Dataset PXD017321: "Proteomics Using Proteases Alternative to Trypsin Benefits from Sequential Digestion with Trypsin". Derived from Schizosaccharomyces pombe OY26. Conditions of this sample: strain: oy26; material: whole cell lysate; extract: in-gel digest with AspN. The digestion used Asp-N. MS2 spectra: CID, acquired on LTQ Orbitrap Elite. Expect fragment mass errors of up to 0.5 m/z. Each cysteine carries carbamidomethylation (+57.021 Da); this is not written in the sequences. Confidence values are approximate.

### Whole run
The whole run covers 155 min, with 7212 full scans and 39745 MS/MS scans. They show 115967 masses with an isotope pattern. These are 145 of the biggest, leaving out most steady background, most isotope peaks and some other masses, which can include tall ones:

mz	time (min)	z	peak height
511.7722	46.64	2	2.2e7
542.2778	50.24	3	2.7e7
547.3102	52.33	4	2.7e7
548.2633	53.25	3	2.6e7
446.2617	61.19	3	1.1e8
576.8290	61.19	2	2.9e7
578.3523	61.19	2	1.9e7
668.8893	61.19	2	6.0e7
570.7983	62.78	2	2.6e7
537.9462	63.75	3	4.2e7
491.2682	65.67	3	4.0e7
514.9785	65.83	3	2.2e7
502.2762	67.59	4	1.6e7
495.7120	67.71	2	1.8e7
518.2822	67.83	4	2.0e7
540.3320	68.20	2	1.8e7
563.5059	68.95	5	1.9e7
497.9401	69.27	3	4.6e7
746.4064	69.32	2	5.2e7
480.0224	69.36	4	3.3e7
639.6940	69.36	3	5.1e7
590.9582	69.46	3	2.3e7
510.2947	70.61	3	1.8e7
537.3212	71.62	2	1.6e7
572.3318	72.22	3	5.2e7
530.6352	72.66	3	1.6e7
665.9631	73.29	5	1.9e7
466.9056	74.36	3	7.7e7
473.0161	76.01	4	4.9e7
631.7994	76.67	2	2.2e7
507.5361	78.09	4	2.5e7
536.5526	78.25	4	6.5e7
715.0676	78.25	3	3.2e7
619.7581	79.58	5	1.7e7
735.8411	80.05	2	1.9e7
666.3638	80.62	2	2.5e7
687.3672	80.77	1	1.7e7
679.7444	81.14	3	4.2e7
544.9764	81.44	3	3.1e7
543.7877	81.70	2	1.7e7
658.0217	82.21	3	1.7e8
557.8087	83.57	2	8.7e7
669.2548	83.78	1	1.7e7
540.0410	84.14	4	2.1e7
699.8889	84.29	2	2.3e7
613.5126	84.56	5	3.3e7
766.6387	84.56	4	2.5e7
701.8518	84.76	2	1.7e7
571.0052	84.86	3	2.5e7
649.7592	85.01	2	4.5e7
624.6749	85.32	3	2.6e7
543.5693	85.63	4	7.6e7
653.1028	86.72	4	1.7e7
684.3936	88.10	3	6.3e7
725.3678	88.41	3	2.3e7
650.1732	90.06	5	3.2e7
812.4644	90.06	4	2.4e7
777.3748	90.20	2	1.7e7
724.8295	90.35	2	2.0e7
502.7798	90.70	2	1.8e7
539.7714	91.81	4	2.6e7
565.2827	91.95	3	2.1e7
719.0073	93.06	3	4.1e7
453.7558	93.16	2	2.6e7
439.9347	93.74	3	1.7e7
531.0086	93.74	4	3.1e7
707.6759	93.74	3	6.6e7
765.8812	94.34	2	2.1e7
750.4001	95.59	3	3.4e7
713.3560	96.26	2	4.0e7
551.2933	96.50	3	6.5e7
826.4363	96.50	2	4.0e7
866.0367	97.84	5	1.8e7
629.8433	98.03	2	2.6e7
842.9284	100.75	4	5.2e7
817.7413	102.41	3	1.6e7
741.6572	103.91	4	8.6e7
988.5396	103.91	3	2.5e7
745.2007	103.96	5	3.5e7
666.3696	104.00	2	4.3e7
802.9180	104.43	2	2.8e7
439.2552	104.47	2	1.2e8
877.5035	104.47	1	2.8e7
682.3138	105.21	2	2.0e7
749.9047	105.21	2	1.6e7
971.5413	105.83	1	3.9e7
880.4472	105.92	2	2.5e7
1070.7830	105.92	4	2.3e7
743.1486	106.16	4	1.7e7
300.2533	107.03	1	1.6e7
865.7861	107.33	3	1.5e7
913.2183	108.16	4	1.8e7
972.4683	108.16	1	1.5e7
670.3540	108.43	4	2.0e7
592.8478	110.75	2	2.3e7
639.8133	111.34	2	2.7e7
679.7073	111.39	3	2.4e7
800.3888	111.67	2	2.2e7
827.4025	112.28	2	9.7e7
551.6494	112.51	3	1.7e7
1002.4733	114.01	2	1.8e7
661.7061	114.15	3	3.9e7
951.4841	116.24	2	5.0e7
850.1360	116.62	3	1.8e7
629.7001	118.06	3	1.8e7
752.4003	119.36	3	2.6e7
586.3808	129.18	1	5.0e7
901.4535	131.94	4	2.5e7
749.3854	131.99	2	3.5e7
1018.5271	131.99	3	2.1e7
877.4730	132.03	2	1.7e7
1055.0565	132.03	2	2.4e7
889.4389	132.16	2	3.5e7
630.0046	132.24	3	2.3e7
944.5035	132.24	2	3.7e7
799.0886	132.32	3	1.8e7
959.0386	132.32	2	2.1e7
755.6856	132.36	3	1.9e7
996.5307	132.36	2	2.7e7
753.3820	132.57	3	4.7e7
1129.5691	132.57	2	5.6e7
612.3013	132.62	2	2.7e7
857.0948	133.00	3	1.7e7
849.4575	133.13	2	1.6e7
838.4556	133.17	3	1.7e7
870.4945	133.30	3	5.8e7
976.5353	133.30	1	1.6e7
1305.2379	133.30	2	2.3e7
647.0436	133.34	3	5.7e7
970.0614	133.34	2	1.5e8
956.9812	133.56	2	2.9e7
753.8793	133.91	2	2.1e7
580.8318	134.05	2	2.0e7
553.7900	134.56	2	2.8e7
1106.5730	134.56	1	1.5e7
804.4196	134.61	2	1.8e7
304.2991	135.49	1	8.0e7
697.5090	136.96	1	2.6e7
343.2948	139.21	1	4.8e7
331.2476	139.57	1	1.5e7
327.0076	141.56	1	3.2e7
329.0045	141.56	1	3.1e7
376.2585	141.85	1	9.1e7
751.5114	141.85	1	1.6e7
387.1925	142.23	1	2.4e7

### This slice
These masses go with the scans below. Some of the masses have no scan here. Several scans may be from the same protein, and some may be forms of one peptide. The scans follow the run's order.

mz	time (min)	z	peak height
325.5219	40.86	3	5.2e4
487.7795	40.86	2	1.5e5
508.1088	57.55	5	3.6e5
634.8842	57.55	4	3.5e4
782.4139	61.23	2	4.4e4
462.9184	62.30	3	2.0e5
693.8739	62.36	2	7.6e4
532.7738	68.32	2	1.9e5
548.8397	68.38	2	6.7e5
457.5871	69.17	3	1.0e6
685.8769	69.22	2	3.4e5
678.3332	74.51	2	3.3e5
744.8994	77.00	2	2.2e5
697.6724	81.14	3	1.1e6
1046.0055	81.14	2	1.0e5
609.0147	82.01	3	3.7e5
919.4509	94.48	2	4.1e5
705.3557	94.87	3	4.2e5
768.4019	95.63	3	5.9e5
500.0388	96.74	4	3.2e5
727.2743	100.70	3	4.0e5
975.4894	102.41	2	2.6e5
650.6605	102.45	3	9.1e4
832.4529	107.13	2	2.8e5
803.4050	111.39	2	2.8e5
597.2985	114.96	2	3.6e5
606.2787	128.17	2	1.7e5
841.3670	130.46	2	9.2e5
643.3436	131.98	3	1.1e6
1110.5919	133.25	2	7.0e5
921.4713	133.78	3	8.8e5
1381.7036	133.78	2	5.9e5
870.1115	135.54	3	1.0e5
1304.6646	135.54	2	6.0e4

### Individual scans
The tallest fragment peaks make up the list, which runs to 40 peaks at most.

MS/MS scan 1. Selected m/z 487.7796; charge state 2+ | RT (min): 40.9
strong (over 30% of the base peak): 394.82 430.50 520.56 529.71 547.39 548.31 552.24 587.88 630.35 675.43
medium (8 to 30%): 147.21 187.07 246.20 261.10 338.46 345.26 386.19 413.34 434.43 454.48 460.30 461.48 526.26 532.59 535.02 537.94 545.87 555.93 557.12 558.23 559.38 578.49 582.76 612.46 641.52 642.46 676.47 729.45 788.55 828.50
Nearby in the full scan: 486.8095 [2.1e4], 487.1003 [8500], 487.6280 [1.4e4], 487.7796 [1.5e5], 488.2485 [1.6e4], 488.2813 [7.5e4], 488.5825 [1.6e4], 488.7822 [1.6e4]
Assignment: DALKSDVVK
Probability: 99%
Explained peaks: 147.21 y1 | 187.07 b2 | 246.20 y2 | 338.46 y6^2 | 345.26 y3 | 394.82 y7^2 | 430.50 y8^2 | 460.30 y4 | 547.39 y5 | 548.31 y5 isotope | 630.35 b6 | 675.43 y6 | 676.47 y6 isotope | 729.45 b7 | 788.55 y7 | 828.50 b8

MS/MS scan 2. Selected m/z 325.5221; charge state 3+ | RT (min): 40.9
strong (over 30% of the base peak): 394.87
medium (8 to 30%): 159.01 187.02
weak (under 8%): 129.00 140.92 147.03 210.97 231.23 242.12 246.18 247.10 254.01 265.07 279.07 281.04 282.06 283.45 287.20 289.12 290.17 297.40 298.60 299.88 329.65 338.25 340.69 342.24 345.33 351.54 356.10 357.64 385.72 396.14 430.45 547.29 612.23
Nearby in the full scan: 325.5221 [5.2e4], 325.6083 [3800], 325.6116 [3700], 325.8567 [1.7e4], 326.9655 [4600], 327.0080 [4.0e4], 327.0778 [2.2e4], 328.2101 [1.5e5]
Same neutral mass as scan 1, in a different charge state and at about the same time. The peaks in common include that scan's b2, y2, y3, y5, y6^2, y7^2 and y8^2.
Assignment: DALKSDVVK
Probability: 99%
Explained peaks: 129.00 y1-18 | 159.01 a2 | 187.02 b2 | 246.18 y2 | 287.20 y8^3 | 338.25 y6^2 | 345.33 y3 | 385.72 y7-18^2 | 394.87 y7^2 | 430.45 y8^2 | 547.29 y5

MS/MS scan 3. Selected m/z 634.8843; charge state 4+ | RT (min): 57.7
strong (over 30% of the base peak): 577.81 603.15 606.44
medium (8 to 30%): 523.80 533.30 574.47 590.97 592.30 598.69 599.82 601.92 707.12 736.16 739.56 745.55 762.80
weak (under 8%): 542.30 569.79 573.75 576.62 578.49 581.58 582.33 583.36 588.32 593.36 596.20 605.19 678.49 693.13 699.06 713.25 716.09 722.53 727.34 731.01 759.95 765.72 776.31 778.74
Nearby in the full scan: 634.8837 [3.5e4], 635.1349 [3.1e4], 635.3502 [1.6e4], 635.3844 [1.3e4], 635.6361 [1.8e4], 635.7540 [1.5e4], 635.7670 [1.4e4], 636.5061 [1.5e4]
Assignment: DASNSRRLIVVSNRLPITIKRK
Probability: 90%
Explained peaks: 523.80 b14^3 | 606.44 b11^2 | 707.12 b13^2 | 762.80 y13^2

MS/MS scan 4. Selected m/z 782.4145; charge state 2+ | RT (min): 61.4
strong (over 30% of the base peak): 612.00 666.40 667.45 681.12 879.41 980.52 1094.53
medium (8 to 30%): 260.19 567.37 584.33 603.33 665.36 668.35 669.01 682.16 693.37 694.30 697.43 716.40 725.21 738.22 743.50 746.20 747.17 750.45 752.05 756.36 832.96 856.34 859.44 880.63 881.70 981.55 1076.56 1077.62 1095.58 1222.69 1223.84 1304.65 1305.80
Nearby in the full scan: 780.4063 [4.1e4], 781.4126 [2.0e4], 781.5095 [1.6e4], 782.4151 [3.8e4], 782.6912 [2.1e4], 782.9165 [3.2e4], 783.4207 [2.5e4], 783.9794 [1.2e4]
Assignment: DIIKNTVSSSSGDLK
Probability: 99%
Explained peaks: 260.19 y2 | 567.37 b5-17 | 584.33 b5 | 612.00 y12^2 | 693.37 y7 | 725.21 y14^2 | 879.41 y9 | 980.52 y10 | 981.55 y10 isotope | 1076.56 y11-18 | 1094.53 y11 | 1095.58 y11 isotope | 1222.69 y12 | 1223.84 y12 isotope | 1304.65 b13 | 1305.80 b13 isotope

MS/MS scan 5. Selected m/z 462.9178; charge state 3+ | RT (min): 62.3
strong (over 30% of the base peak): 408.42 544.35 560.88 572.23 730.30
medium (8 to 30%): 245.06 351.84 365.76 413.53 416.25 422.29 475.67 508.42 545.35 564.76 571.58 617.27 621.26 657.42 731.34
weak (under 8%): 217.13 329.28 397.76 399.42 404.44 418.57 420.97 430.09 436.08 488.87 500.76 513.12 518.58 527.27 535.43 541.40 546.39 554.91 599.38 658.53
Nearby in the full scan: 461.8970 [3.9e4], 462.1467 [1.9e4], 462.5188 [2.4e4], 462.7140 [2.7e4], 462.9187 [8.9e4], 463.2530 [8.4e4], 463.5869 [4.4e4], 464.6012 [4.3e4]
Assignment: DEKPM(+15.99)IIQRLQ
Probability: 99%
Explained peaks: 217.13 a2 | 245.06 b2 | 329.28 y5^2 | 365.76 b6^2 | 416.25 y3 | 422.29 b7^2 | 527.27 y4-17 | 544.35 y4 | 545.35 y4 isotope | 564.76 b9^2 | 572.23 y9^2 | 617.27 b5 | 621.26 b10^2 | 657.42 y5 | 658.53 y5 isotope | 730.30 b6 | 731.34 b6 isotope

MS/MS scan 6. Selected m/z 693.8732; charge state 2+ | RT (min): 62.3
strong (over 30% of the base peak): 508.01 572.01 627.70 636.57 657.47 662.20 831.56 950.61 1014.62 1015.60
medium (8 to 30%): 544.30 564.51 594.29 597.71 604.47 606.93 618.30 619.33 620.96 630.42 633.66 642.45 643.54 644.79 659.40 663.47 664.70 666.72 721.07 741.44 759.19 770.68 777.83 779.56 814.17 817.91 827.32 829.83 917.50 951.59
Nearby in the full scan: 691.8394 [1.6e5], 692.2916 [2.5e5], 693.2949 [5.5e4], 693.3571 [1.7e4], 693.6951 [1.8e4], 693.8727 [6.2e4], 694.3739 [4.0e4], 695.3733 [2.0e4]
The same neutral mass as scan 5, in a different charge state and at about the same time. The peaks in common include scan 5's y4, y5 and y9^2.
Assignment: DEKPM(+15.99)IIQRLQ
Probability: 99%
Explained peaks: 508.01 y8^2 | 544.30 y4 | 572.01 y9^2 | 636.57 y10^2 | 657.47 y5 | 770.68 y6 | 917.50 y7 | 1014.62 y8 | 1015.60 y8 isotope

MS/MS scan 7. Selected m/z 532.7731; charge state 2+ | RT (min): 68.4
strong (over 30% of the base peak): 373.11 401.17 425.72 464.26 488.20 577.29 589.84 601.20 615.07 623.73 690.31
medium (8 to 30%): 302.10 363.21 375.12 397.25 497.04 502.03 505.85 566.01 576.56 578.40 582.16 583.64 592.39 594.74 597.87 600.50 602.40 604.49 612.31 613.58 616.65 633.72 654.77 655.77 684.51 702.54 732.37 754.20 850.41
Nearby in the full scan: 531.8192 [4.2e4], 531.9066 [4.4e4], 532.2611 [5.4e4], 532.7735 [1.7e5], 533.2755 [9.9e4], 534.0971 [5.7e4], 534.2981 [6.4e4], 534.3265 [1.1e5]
Assignment: DVCLITSTR
Probability: 99%
Explained peaks: 363.21 y3 | 375.12 b3 | 425.72 y7^2 | 464.26 y4 | 488.20 b4 | 577.29 y5 | 578.40 y5 isotope | 601.20 b5 | 690.31 y6 | 850.41 y7

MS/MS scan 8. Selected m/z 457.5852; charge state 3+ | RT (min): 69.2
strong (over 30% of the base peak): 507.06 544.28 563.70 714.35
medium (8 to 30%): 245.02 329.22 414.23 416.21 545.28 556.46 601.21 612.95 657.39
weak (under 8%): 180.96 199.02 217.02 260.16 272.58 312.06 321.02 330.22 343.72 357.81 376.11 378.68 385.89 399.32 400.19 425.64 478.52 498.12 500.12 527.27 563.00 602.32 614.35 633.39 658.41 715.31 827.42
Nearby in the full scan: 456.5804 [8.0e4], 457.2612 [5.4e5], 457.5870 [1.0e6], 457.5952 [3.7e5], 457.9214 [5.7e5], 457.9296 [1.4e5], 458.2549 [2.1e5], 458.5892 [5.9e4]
Relative to scan 5, this peptide measures about 16.00 Da lighter. Recurring here: scan 5's b2, y3, y4, y5 and y5^2. Shifted by that mass, divided by the ion's charge: that scan's b5 to 601.21, b6 to 714.35, b6^2 to 357.81, b7^2 to 414.23, b9^2 to 556.46.
Assignment: DEKPMIIQRLQ
Probability: 99%
Explained peaks: 217.02 a2 | 245.02 b2 | 260.16 y2 | 329.22 y5^2 | 357.81 b6^2 | 385.89 y6^2 | 414.23 b7^2 | 416.21 y3 | 527.27 y4-17 | 544.28 y4 | 545.28 y4 isotope | 556.46 b9^2 | 563.70 y9^2 | 601.21 b5 | 602.32 b5 isotope | 612.95 b10^2 | 657.39 y5 | 658.41 y5 isotope | 714.35 b6 | 715.31 b6 isotope | 827.42 b7

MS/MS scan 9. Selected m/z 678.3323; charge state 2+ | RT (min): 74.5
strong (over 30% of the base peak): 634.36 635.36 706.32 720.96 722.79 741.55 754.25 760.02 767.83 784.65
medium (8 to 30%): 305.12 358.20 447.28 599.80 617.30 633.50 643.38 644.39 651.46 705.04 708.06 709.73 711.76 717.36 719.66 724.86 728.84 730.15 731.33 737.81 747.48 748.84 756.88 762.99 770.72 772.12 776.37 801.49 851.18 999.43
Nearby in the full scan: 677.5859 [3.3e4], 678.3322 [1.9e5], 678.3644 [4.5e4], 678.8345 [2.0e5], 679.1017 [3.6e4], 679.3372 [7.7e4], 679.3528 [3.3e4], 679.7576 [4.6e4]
Assignment: no reliable match

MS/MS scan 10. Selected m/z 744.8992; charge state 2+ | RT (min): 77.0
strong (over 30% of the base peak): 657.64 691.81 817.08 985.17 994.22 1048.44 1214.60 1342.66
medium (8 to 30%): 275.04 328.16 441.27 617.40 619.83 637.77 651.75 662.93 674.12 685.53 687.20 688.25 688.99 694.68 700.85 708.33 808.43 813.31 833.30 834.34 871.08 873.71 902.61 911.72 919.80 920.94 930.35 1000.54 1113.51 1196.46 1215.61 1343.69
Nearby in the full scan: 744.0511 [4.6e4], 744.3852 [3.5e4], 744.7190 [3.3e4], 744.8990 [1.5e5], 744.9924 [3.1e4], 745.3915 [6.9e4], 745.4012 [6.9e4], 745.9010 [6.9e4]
Assignment: DVLISQSEQLTKQ
Probability: 99%
Explained peaks: 275.04 y2 | 328.16 b3 | 441.27 b4 | 617.40 y5 | 637.77 y11^2 | 833.30 y7 | 834.34 y7 isotope | 1000.54 b9 | 1048.44 y9 | 1113.51 b10 | 1196.46 b11-18 | 1214.60 b11 | 1215.61 b11 isotope | 1342.66 b12 | 1343.69 b12 isotope

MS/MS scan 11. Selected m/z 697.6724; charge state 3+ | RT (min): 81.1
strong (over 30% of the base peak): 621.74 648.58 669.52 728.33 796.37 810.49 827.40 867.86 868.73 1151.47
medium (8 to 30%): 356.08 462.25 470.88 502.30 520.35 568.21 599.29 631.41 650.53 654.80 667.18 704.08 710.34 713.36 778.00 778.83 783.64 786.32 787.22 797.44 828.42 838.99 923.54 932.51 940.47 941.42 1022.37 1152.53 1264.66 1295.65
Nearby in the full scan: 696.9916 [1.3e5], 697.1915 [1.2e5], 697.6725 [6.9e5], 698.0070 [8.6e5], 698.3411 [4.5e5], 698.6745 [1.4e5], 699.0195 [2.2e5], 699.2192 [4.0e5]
Assignment: (+42.01)-SVKYFEPEEIVEHNNSK
Probability: 99%
Explained peaks: 462.25 y4 | 470.88 y8^2 | 502.30 b4-18 | 520.35 b4 | 599.29 y5 | 621.74 y15^3 | 648.58 y11^2 | 654.80 y16^3 | 710.34 y6-18 | 728.33 y6 | 786.32 y13^2 | 796.37 b6 | 797.44 b6 isotope | 827.40 y7 | 828.42 y7 isotope | 867.86 y14^2 | 940.47 y8 | 941.42 y8 isotope | 1022.37 b8 | 1151.47 b9 | 1152.53 b9 isotope | 1264.66 b10 | 1295.65 y11

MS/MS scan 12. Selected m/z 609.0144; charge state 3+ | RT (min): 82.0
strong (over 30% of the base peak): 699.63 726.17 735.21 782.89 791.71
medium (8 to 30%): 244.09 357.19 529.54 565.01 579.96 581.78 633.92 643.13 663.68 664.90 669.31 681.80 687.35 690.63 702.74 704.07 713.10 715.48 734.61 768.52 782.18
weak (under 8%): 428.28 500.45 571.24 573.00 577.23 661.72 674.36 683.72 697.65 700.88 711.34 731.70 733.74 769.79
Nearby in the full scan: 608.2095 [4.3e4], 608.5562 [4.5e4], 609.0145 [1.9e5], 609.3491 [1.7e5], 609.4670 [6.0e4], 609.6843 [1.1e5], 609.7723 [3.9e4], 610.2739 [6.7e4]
Assignment: unidentified

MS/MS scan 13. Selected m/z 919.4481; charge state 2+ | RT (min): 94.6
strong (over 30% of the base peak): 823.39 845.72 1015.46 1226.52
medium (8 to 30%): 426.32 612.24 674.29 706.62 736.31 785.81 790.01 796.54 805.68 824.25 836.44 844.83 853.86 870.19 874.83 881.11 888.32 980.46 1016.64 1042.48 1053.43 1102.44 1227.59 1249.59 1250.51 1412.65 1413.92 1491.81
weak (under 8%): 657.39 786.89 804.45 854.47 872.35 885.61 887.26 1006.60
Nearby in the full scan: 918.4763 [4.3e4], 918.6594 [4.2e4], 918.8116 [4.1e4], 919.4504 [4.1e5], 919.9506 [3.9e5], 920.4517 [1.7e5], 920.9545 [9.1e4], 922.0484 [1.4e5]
Assignment: DALRNGGTMVSFGNASGAI
Probability: 90%
Explained peaks: 736.31 y8 | 790.01 b16^2 | 823.39 y9 | 824.25 y9 isotope | 853.86 b18^2 | 1015.46 b10 | 1016.64 b10 isotope | 1053.43 y11 | 1102.44 b11 | 1249.59 b12 | 1250.51 b12 isotope | 1491.81 b15

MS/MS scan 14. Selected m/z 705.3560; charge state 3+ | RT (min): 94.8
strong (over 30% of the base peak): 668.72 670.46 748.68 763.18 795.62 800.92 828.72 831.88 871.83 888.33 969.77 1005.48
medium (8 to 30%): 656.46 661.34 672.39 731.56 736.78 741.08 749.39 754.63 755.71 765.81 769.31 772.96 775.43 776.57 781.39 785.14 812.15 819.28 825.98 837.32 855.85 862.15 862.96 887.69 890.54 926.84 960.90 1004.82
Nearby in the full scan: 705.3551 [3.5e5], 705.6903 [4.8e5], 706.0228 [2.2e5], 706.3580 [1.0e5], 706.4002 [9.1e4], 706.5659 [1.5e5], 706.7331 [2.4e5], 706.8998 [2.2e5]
Assignment: DEQSSAFLSKLAGVRNAYAS
Probability: 75%
Explained peaks: 670.46 b19^3 | 795.62 b15^2 | 837.32 y8 | 871.83 y17^2 | 888.33 b17^2 | 969.77 b18^2 | 1005.48 b19^2

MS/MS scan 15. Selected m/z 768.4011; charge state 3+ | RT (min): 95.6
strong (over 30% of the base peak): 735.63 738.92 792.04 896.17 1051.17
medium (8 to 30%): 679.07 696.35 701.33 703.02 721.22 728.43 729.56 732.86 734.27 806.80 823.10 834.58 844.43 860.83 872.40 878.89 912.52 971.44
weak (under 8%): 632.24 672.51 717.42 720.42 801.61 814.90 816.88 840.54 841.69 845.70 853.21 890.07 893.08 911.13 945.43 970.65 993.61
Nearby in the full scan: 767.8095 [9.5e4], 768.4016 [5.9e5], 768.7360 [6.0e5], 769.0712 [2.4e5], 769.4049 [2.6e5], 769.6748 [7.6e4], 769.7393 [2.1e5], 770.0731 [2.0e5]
Assignment: DAIESRATTGKLLLLCNEDLA
Probability: 90%
Explained peaks: 672.51 b6 | 679.07 b13^2 | 701.33 b19^3 | 721.22 y6 | 735.63 b14^2 | 738.92 b20^3 | 792.04 b15^2 | 834.58 y7 | 844.43 b8 | 872.40 b16^2 | 945.43 b9 | 1051.17 b19^2

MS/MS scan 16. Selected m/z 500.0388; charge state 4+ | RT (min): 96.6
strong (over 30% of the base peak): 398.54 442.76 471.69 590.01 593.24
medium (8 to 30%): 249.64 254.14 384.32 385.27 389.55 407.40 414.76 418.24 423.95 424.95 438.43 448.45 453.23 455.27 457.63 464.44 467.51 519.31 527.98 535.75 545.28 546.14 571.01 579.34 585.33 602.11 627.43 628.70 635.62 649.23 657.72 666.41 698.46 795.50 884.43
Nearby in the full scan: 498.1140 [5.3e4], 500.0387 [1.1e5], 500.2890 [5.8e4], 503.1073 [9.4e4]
Assignment: DDWKRIFKLPAEPRLL
Probability: 99%
Explained peaks: 384.32 y3-17 | 398.54 y7^2 | 455.27 y8^2 | 519.31 y9^2 | 545.28 b4 or b8^2 | 590.01 y14^3 | 593.24 b9-18^2 or b9-17^2 | 602.11 b9^2 | 627.43 y5 | 649.23 y11^2 | 698.46 y6 | 795.50 y7 | 884.43 y14^2

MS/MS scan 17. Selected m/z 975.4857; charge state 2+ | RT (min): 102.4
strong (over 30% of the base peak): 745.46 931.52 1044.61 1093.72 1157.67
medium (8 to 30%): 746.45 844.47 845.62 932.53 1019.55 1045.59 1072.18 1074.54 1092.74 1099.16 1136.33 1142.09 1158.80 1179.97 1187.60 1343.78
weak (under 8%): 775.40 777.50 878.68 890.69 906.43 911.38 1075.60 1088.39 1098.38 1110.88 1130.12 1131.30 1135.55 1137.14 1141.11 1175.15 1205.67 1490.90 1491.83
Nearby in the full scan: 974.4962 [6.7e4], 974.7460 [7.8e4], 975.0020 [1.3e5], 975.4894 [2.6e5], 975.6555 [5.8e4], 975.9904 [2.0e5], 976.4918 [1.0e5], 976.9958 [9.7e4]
Assignment: (+42.01)-SKSDFWILSVPSRGGSNA
Probability: 90%
Explained peaks: 745.46 y8 | 746.45 y8 isotope | 775.40 b6-18 | 844.47 y9 | 845.62 y9 isotope | 906.43 b7 | 931.52 y10 | 932.53 y10 isotope | 1019.55 b8 | 1044.61 y11 | 1045.59 y11 isotope | 1157.67 y12 | 1158.80 y12 isotope | 1187.60 b10-18 | 1205.67 b10 | 1343.78 y13 | 1490.90 y14 | 1491.83 y14 isotope

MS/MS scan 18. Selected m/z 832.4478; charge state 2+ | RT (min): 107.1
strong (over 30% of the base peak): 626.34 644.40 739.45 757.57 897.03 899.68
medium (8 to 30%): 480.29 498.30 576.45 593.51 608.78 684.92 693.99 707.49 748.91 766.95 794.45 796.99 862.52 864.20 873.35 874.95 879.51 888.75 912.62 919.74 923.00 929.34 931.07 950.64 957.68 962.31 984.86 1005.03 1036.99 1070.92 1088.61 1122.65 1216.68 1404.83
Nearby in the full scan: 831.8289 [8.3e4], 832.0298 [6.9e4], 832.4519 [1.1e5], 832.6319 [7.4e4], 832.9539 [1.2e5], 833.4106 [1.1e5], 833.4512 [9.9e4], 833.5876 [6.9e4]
Assignment: DSLLISSQIMKSTQI
Probability: 90%
Explained peaks: 576.45 y5 | 707.49 y6 | 766.95 b14^2 | 957.68 b9 | 1088.61 b10 | 1122.65 y10 | 1216.68 b11 | 1404.83 b13

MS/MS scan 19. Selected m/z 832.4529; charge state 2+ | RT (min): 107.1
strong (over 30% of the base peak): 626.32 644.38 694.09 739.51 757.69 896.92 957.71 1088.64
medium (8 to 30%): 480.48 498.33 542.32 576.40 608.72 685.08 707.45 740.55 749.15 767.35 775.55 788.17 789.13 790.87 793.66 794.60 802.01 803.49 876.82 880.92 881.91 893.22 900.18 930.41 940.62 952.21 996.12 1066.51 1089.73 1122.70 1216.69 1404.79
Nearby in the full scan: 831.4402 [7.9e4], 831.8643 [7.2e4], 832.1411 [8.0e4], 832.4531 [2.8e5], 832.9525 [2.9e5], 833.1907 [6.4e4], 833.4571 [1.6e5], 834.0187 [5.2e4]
The same precursor as scan 18 and at about the same time. The peaks in common include scan 18's b9, b10, b11, b13, y5, y6 and y10.
Assignment: DSLLISSQIMKSTQI
Probability: 90%
Explained peaks: 542.32 b5 | 576.40 y5 | 707.45 y6 | 803.49 y7-17 | 940.62 b9-17 | 957.71 b9 | 1088.64 b10 | 1089.73 b10 isotope | 1122.70 y10 | 1216.69 b11 | 1404.79 b13

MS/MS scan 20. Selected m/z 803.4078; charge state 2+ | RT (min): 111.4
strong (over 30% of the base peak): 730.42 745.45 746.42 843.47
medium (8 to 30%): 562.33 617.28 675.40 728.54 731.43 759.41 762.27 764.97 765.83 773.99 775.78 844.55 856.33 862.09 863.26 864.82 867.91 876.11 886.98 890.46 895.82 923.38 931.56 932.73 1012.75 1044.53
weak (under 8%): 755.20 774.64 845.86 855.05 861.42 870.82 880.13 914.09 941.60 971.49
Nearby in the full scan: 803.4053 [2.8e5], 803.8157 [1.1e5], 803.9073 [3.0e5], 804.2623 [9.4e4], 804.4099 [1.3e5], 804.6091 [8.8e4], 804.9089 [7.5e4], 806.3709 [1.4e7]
Compared with scan 17, the neutral mass is about 344.16 Da lighter. The peaks in common include scan 17's y8, y10 and y11. Shifted by that mass: scan 17's b7 to 562.33 (b4 here), b8 to 675.40 (b5 here), b10 to 861.42 (b7 here).
Assignment: DFWILSVPSRGGSNA
Probability: 90%
Explained peaks: 562.33 b4 | 675.40 b5 | 745.45 y8 | 746.42 y8 isotope | 843.47 b7-18 | 861.42 b7 | 931.56 y10 | 932.73 y10 isotope | 1044.53 y11

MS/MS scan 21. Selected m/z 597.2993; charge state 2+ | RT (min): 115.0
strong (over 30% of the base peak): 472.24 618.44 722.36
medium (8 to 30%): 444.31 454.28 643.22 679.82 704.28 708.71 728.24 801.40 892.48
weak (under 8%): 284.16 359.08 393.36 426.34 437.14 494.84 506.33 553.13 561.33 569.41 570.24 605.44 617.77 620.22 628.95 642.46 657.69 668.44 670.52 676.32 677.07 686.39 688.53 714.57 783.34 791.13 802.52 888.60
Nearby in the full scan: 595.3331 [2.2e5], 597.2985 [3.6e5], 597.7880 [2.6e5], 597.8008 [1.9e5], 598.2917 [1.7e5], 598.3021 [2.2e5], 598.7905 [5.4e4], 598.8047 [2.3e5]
Assignment: DSVGIDTLSSSL
Probability: 99%
Explained peaks: 284.16 b3-18 | 359.08 b4 | 444.31 a5 | 454.28 b5-18 | 472.24 b5 | 506.33 y5 | 704.28 y7-18 | 722.36 y7 | 783.34 b8-18 | 801.40 b8 | 802.52 b8 isotope | 892.48 y9

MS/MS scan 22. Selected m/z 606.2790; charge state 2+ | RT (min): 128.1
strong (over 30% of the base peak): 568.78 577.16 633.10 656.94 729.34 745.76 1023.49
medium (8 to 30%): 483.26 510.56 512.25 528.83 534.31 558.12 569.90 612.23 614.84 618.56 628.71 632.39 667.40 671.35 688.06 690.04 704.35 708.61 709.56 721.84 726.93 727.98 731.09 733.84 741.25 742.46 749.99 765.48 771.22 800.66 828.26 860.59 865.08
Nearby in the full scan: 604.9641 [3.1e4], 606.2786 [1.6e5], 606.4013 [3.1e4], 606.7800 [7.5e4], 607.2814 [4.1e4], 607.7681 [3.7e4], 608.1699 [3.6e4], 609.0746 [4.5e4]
Assignment: DELLEEMYIG
Probability: 90%
Explained peaks: 483.26 y4 | 612.23 y5 | 729.34 b6 | 741.25 y6 | 1023.49 b8

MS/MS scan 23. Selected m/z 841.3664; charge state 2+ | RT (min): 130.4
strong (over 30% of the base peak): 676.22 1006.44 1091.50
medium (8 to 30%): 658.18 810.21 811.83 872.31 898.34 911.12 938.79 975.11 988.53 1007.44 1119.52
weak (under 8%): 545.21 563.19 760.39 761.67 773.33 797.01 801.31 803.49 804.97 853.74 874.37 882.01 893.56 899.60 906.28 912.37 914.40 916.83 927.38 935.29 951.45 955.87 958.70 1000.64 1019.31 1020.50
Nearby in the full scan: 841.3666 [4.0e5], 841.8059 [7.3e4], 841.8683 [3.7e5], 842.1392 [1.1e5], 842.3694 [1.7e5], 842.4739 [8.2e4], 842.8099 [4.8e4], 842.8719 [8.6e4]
Assignment: DECSAIPVFLDDETA
Probability: 90%
Explained peaks: 545.21 b5-18 | 563.19 b5 | 658.18 b6-18 | 676.22 b6 | 773.33 b7 | 810.21 y7 | 872.31 b8 | 1006.44 y9 | 1007.44 y9 isotope | 1019.31 b9 | 1020.50 b9 isotope | 1119.52 y10

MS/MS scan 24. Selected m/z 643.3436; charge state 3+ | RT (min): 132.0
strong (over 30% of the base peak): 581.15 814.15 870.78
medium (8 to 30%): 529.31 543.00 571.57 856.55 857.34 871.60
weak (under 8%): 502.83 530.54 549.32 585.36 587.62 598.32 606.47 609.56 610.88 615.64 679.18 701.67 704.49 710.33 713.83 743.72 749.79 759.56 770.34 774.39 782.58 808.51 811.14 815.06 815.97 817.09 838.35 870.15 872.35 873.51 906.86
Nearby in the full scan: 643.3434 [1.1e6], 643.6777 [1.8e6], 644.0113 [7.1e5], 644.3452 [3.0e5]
Assignment: DYHLMVLPQMLRELIG
Probability: 99%
Explained peaks: 529.31 b4 | 543.00 b13^3 | 814.15 b13^2 | 870.78 b14^2

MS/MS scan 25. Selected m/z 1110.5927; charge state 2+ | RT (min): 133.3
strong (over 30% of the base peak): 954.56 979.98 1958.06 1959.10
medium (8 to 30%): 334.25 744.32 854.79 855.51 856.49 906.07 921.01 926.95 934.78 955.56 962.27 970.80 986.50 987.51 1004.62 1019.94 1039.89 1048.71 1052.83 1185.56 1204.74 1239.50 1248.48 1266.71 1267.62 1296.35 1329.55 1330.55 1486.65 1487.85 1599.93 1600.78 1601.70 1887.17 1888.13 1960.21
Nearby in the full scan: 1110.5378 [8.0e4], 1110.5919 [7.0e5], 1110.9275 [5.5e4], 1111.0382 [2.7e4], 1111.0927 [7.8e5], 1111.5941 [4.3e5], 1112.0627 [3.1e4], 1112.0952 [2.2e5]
Assignment: DDIERLLVSGSTSLISTVAPF
Probability: 90%
Explained peaks: 334.25 y3 | 855.51 b7 | 954.56 b8 | 955.56 b8 isotope | 979.98 b19^2 | 1185.56 b11 | 1266.71 y13 | 1267.62 y13 isotope | 1599.93 b15 | 1600.78 b15 isotope | 1887.17 b18 | 1888.13 b18 isotope | 1958.06 b19 | 1959.10 b19 isotope

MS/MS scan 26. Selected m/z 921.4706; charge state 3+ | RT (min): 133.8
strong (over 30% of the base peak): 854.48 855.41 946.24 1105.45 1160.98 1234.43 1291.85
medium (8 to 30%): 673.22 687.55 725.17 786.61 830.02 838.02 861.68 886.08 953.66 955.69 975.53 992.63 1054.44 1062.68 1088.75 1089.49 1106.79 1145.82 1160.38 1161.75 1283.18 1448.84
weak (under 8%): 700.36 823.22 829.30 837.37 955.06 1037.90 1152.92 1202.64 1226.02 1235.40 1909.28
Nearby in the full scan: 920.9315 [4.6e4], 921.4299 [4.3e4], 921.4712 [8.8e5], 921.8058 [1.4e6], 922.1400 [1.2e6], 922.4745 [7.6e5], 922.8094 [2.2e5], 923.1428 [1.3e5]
Assignment: DLNLDEEYLPFVLFTVPSKVFNY
Probability: 99%
Explained peaks: 700.36 b6 | 725.17 b12^2 | 829.30 b7 | 837.37 y7-17 | 854.48 y7 | 855.41 y7 isotope | 886.08 y15^2 | 946.24 b16-18^2 | 953.66 y8 | 955.06 b16^2 | 975.53 b8-17 | 992.63 b8 | 1037.90 b18-18^2 | 1054.44 y9 | 1105.45 b9 | 1160.98 b20^2 | 1202.64 b10 | 1234.43 b21^2 | 1448.84 b12

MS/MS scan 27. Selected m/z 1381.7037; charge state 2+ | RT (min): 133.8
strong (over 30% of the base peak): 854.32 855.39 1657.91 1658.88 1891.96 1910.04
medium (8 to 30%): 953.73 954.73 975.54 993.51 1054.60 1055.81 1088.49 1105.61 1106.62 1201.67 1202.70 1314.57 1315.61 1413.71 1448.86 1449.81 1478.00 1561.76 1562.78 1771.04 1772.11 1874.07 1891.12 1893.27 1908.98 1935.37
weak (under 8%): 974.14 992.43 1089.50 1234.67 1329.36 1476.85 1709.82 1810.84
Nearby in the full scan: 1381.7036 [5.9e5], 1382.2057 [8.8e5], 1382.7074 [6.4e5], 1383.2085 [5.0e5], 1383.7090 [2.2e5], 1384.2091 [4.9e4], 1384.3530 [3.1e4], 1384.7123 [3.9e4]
The same neutral mass as scan 26, in a different charge state and at about the same time. The peaks in common include that scan's b8, b9, b10, b12, y7, y8 and y9.
Assignment: DLNLDEEYLPFVLFTVPSKVFNY
Probability: 90%
Explained peaks: 854.32 y7 | 855.39 y7 isotope | 953.73 y8 | 975.54 b8-17 | 992.43 b8 | 1054.60 y9 | 1088.49 b9-17 | 1089.50 b9-17 isotope | 1105.61 b9 | 1201.67 y10 | 1202.70 b10 | 1314.57 y11 | 1413.71 y12 | 1448.86 b12 | 1449.81 b12 isotope | 1561.76 b13 | 1562.78 b13 isotope | 1657.91 y14 | 1771.04 y15 | 1891.12 b16-18 | 1891.96 b16-17 | 1908.98 b16

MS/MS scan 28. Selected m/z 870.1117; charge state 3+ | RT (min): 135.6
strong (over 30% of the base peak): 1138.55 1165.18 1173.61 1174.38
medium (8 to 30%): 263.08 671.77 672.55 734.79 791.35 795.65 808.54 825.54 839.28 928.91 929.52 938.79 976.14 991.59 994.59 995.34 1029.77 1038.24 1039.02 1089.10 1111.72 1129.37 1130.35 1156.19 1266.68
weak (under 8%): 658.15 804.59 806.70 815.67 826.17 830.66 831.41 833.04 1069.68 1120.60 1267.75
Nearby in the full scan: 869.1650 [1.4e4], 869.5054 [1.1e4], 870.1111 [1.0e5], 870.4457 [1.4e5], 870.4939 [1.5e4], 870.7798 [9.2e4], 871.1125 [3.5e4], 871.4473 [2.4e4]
Assignment: DLCDDIERLLVSGSTSLISTVAPF
Probability: 90%
Explained peaks: 263.08 y2 | 671.77 b11^2 | 928.91 b17-18^2 | 938.79 y18^2 | 994.59 b18^2 | 995.34 y19^2 | 1038.24 b19^2 | 1129.37 b21-18^2 | 1138.55 b21^2 | 1173.61 b22^2 | 1266.68 y13 | 1267.75 y13 isotope

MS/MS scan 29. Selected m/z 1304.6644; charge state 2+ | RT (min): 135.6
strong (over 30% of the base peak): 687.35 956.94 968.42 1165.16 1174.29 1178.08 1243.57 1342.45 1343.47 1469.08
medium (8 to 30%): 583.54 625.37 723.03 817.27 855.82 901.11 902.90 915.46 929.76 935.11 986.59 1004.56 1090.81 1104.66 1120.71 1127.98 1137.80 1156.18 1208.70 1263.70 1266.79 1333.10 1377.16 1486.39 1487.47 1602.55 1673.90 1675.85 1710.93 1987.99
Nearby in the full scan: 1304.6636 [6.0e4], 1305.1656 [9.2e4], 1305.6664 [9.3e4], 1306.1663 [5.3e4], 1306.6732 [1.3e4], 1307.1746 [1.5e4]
Compared with scan 25, this peptide measures about 388.14 Da heavier. Recurring here: that scan's y13. Shifted by that mass: that scan's b7 to 1243.57 (b10 here), b8 to 1342.45 (b11 here), b15 to 1987.99 (b18 here).
Assignment: DLCDDIERLLVSGSTSLISTVAPF
Probability: 60%
Explained peaks: 1104.66 y11-18 | 1243.57 b10 | 1266.79 y13 | 1342.45 b11 | 1987.99 b18

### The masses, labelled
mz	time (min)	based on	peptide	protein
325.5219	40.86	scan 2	DALKSDVVK	tps1
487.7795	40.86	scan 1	DALKSDVVK	tps1
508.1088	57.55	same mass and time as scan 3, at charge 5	DASNSRRLIVVSNRLPITIKRK	tps1
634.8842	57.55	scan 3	DASNSRRLIVVSNRLPITIKRK	tps1
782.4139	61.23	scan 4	DIIKNTVSSSSGDLK	vma5
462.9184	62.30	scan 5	DEKPM(+15.99)IIQRLQ	tps1
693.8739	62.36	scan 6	DEKPM(+15.99)IIQRLQ	tps1
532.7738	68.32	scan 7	DVCLITSTR	tps1
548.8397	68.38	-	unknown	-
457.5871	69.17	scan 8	DEKPMIIQRLQ	tps1
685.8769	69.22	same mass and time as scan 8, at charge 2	DEKPMIIQRLQ	tps1
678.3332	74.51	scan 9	unknown	-
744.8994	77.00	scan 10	DVLISQSEQLTKQ	vma5
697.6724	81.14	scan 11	(+42.01)-SVKYFEPEEIVEHNNSK	SPBC29A10.16c
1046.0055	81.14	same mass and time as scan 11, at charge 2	(+42.01)-SVKYFEPEEIVEHNNSK	SPBC29A10.16c
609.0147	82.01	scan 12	unknown	-
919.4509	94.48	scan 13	DALRNGGTMVSFGNASGAI	zta1
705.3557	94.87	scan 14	DEQSSAFLSKLAGVRNAYAS (uncertain)	eif3h, if the peptide is right
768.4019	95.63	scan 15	DAIESRATTGKLLLLCNEDLA	zta1
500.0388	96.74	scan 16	DDWKRIFKLPAEPRLL	eif3h
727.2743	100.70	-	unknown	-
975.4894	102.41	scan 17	(+42.01)-SKSDFWILSVPSRGGSNA	vma5
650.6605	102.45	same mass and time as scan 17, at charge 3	(+42.01)-SKSDFWILSVPSRGGSNA	vma5
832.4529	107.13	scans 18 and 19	DSLLISSQIMKSTQI	eif3h
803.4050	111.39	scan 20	DFWILSVPSRGGSNA	vma5
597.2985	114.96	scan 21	DSVGIDTLSSSL	zta1
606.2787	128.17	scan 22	DELLEEMYIG	SPBC29A10.16c
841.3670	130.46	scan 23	DECSAIPVFLDDETA	tps1
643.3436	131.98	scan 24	DYHLMVLPQMLRELIG	tps1
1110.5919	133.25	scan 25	DDIERLLVSGSTSLISTVAPF	vma5
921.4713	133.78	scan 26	DLNLDEEYLPFVLFTVPSKVFNY	vma5
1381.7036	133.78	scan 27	DLNLDEEYLPFVLFTVPSKVFNY	vma5
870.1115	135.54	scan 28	DLCDDIERLLVSGSTSLISTVAPF	vma5
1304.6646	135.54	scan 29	DLCDDIERLLVSGSTSLISTVAPF (uncertain)	vma5, if the peptide is right

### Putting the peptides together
- Scans 1, 2, 3, 5, 6, 7, 8, 23 and 24: 6 peptides of Alpha,alpha-trehalose-phosphate synthase [UDP-forming] (tps1, P40387). These scans cover residues 14-35, 75-100, 158-173, 265-273 and 384-392 of its 513 residues.
- Scans 4, 10, 17, 20, 25, 26, 27 and 28: 7 peptides of V-type proton ATPase subunit C (vma5, Q9HDW6). These scans cover residues 2-43, 54-66, 79-93 and 372-394 of its 394 residues. Scan 29 may belong here too.
- Scans 11 and 22: 2 peptides of Probable cytochrome b5 1 (SPBC29A10.16c, O94391). These scans cover residues 2-18 and 67-76 of its 124 residues.
- Scans 13, 15 and 21: 3 peptides of Probable quinone oxidoreductase (zta1, O74489). These scans cover residues 213-243 and 307-327 of its 329 residues.
- Scans 16, 18 and 19: 2 peptides of Eukaryotic translation initiation factor 3 subunit H (eif3h, Q9UT48). These scans cover residues 307-337 of its 357 residues. Scan 14 may belong here too.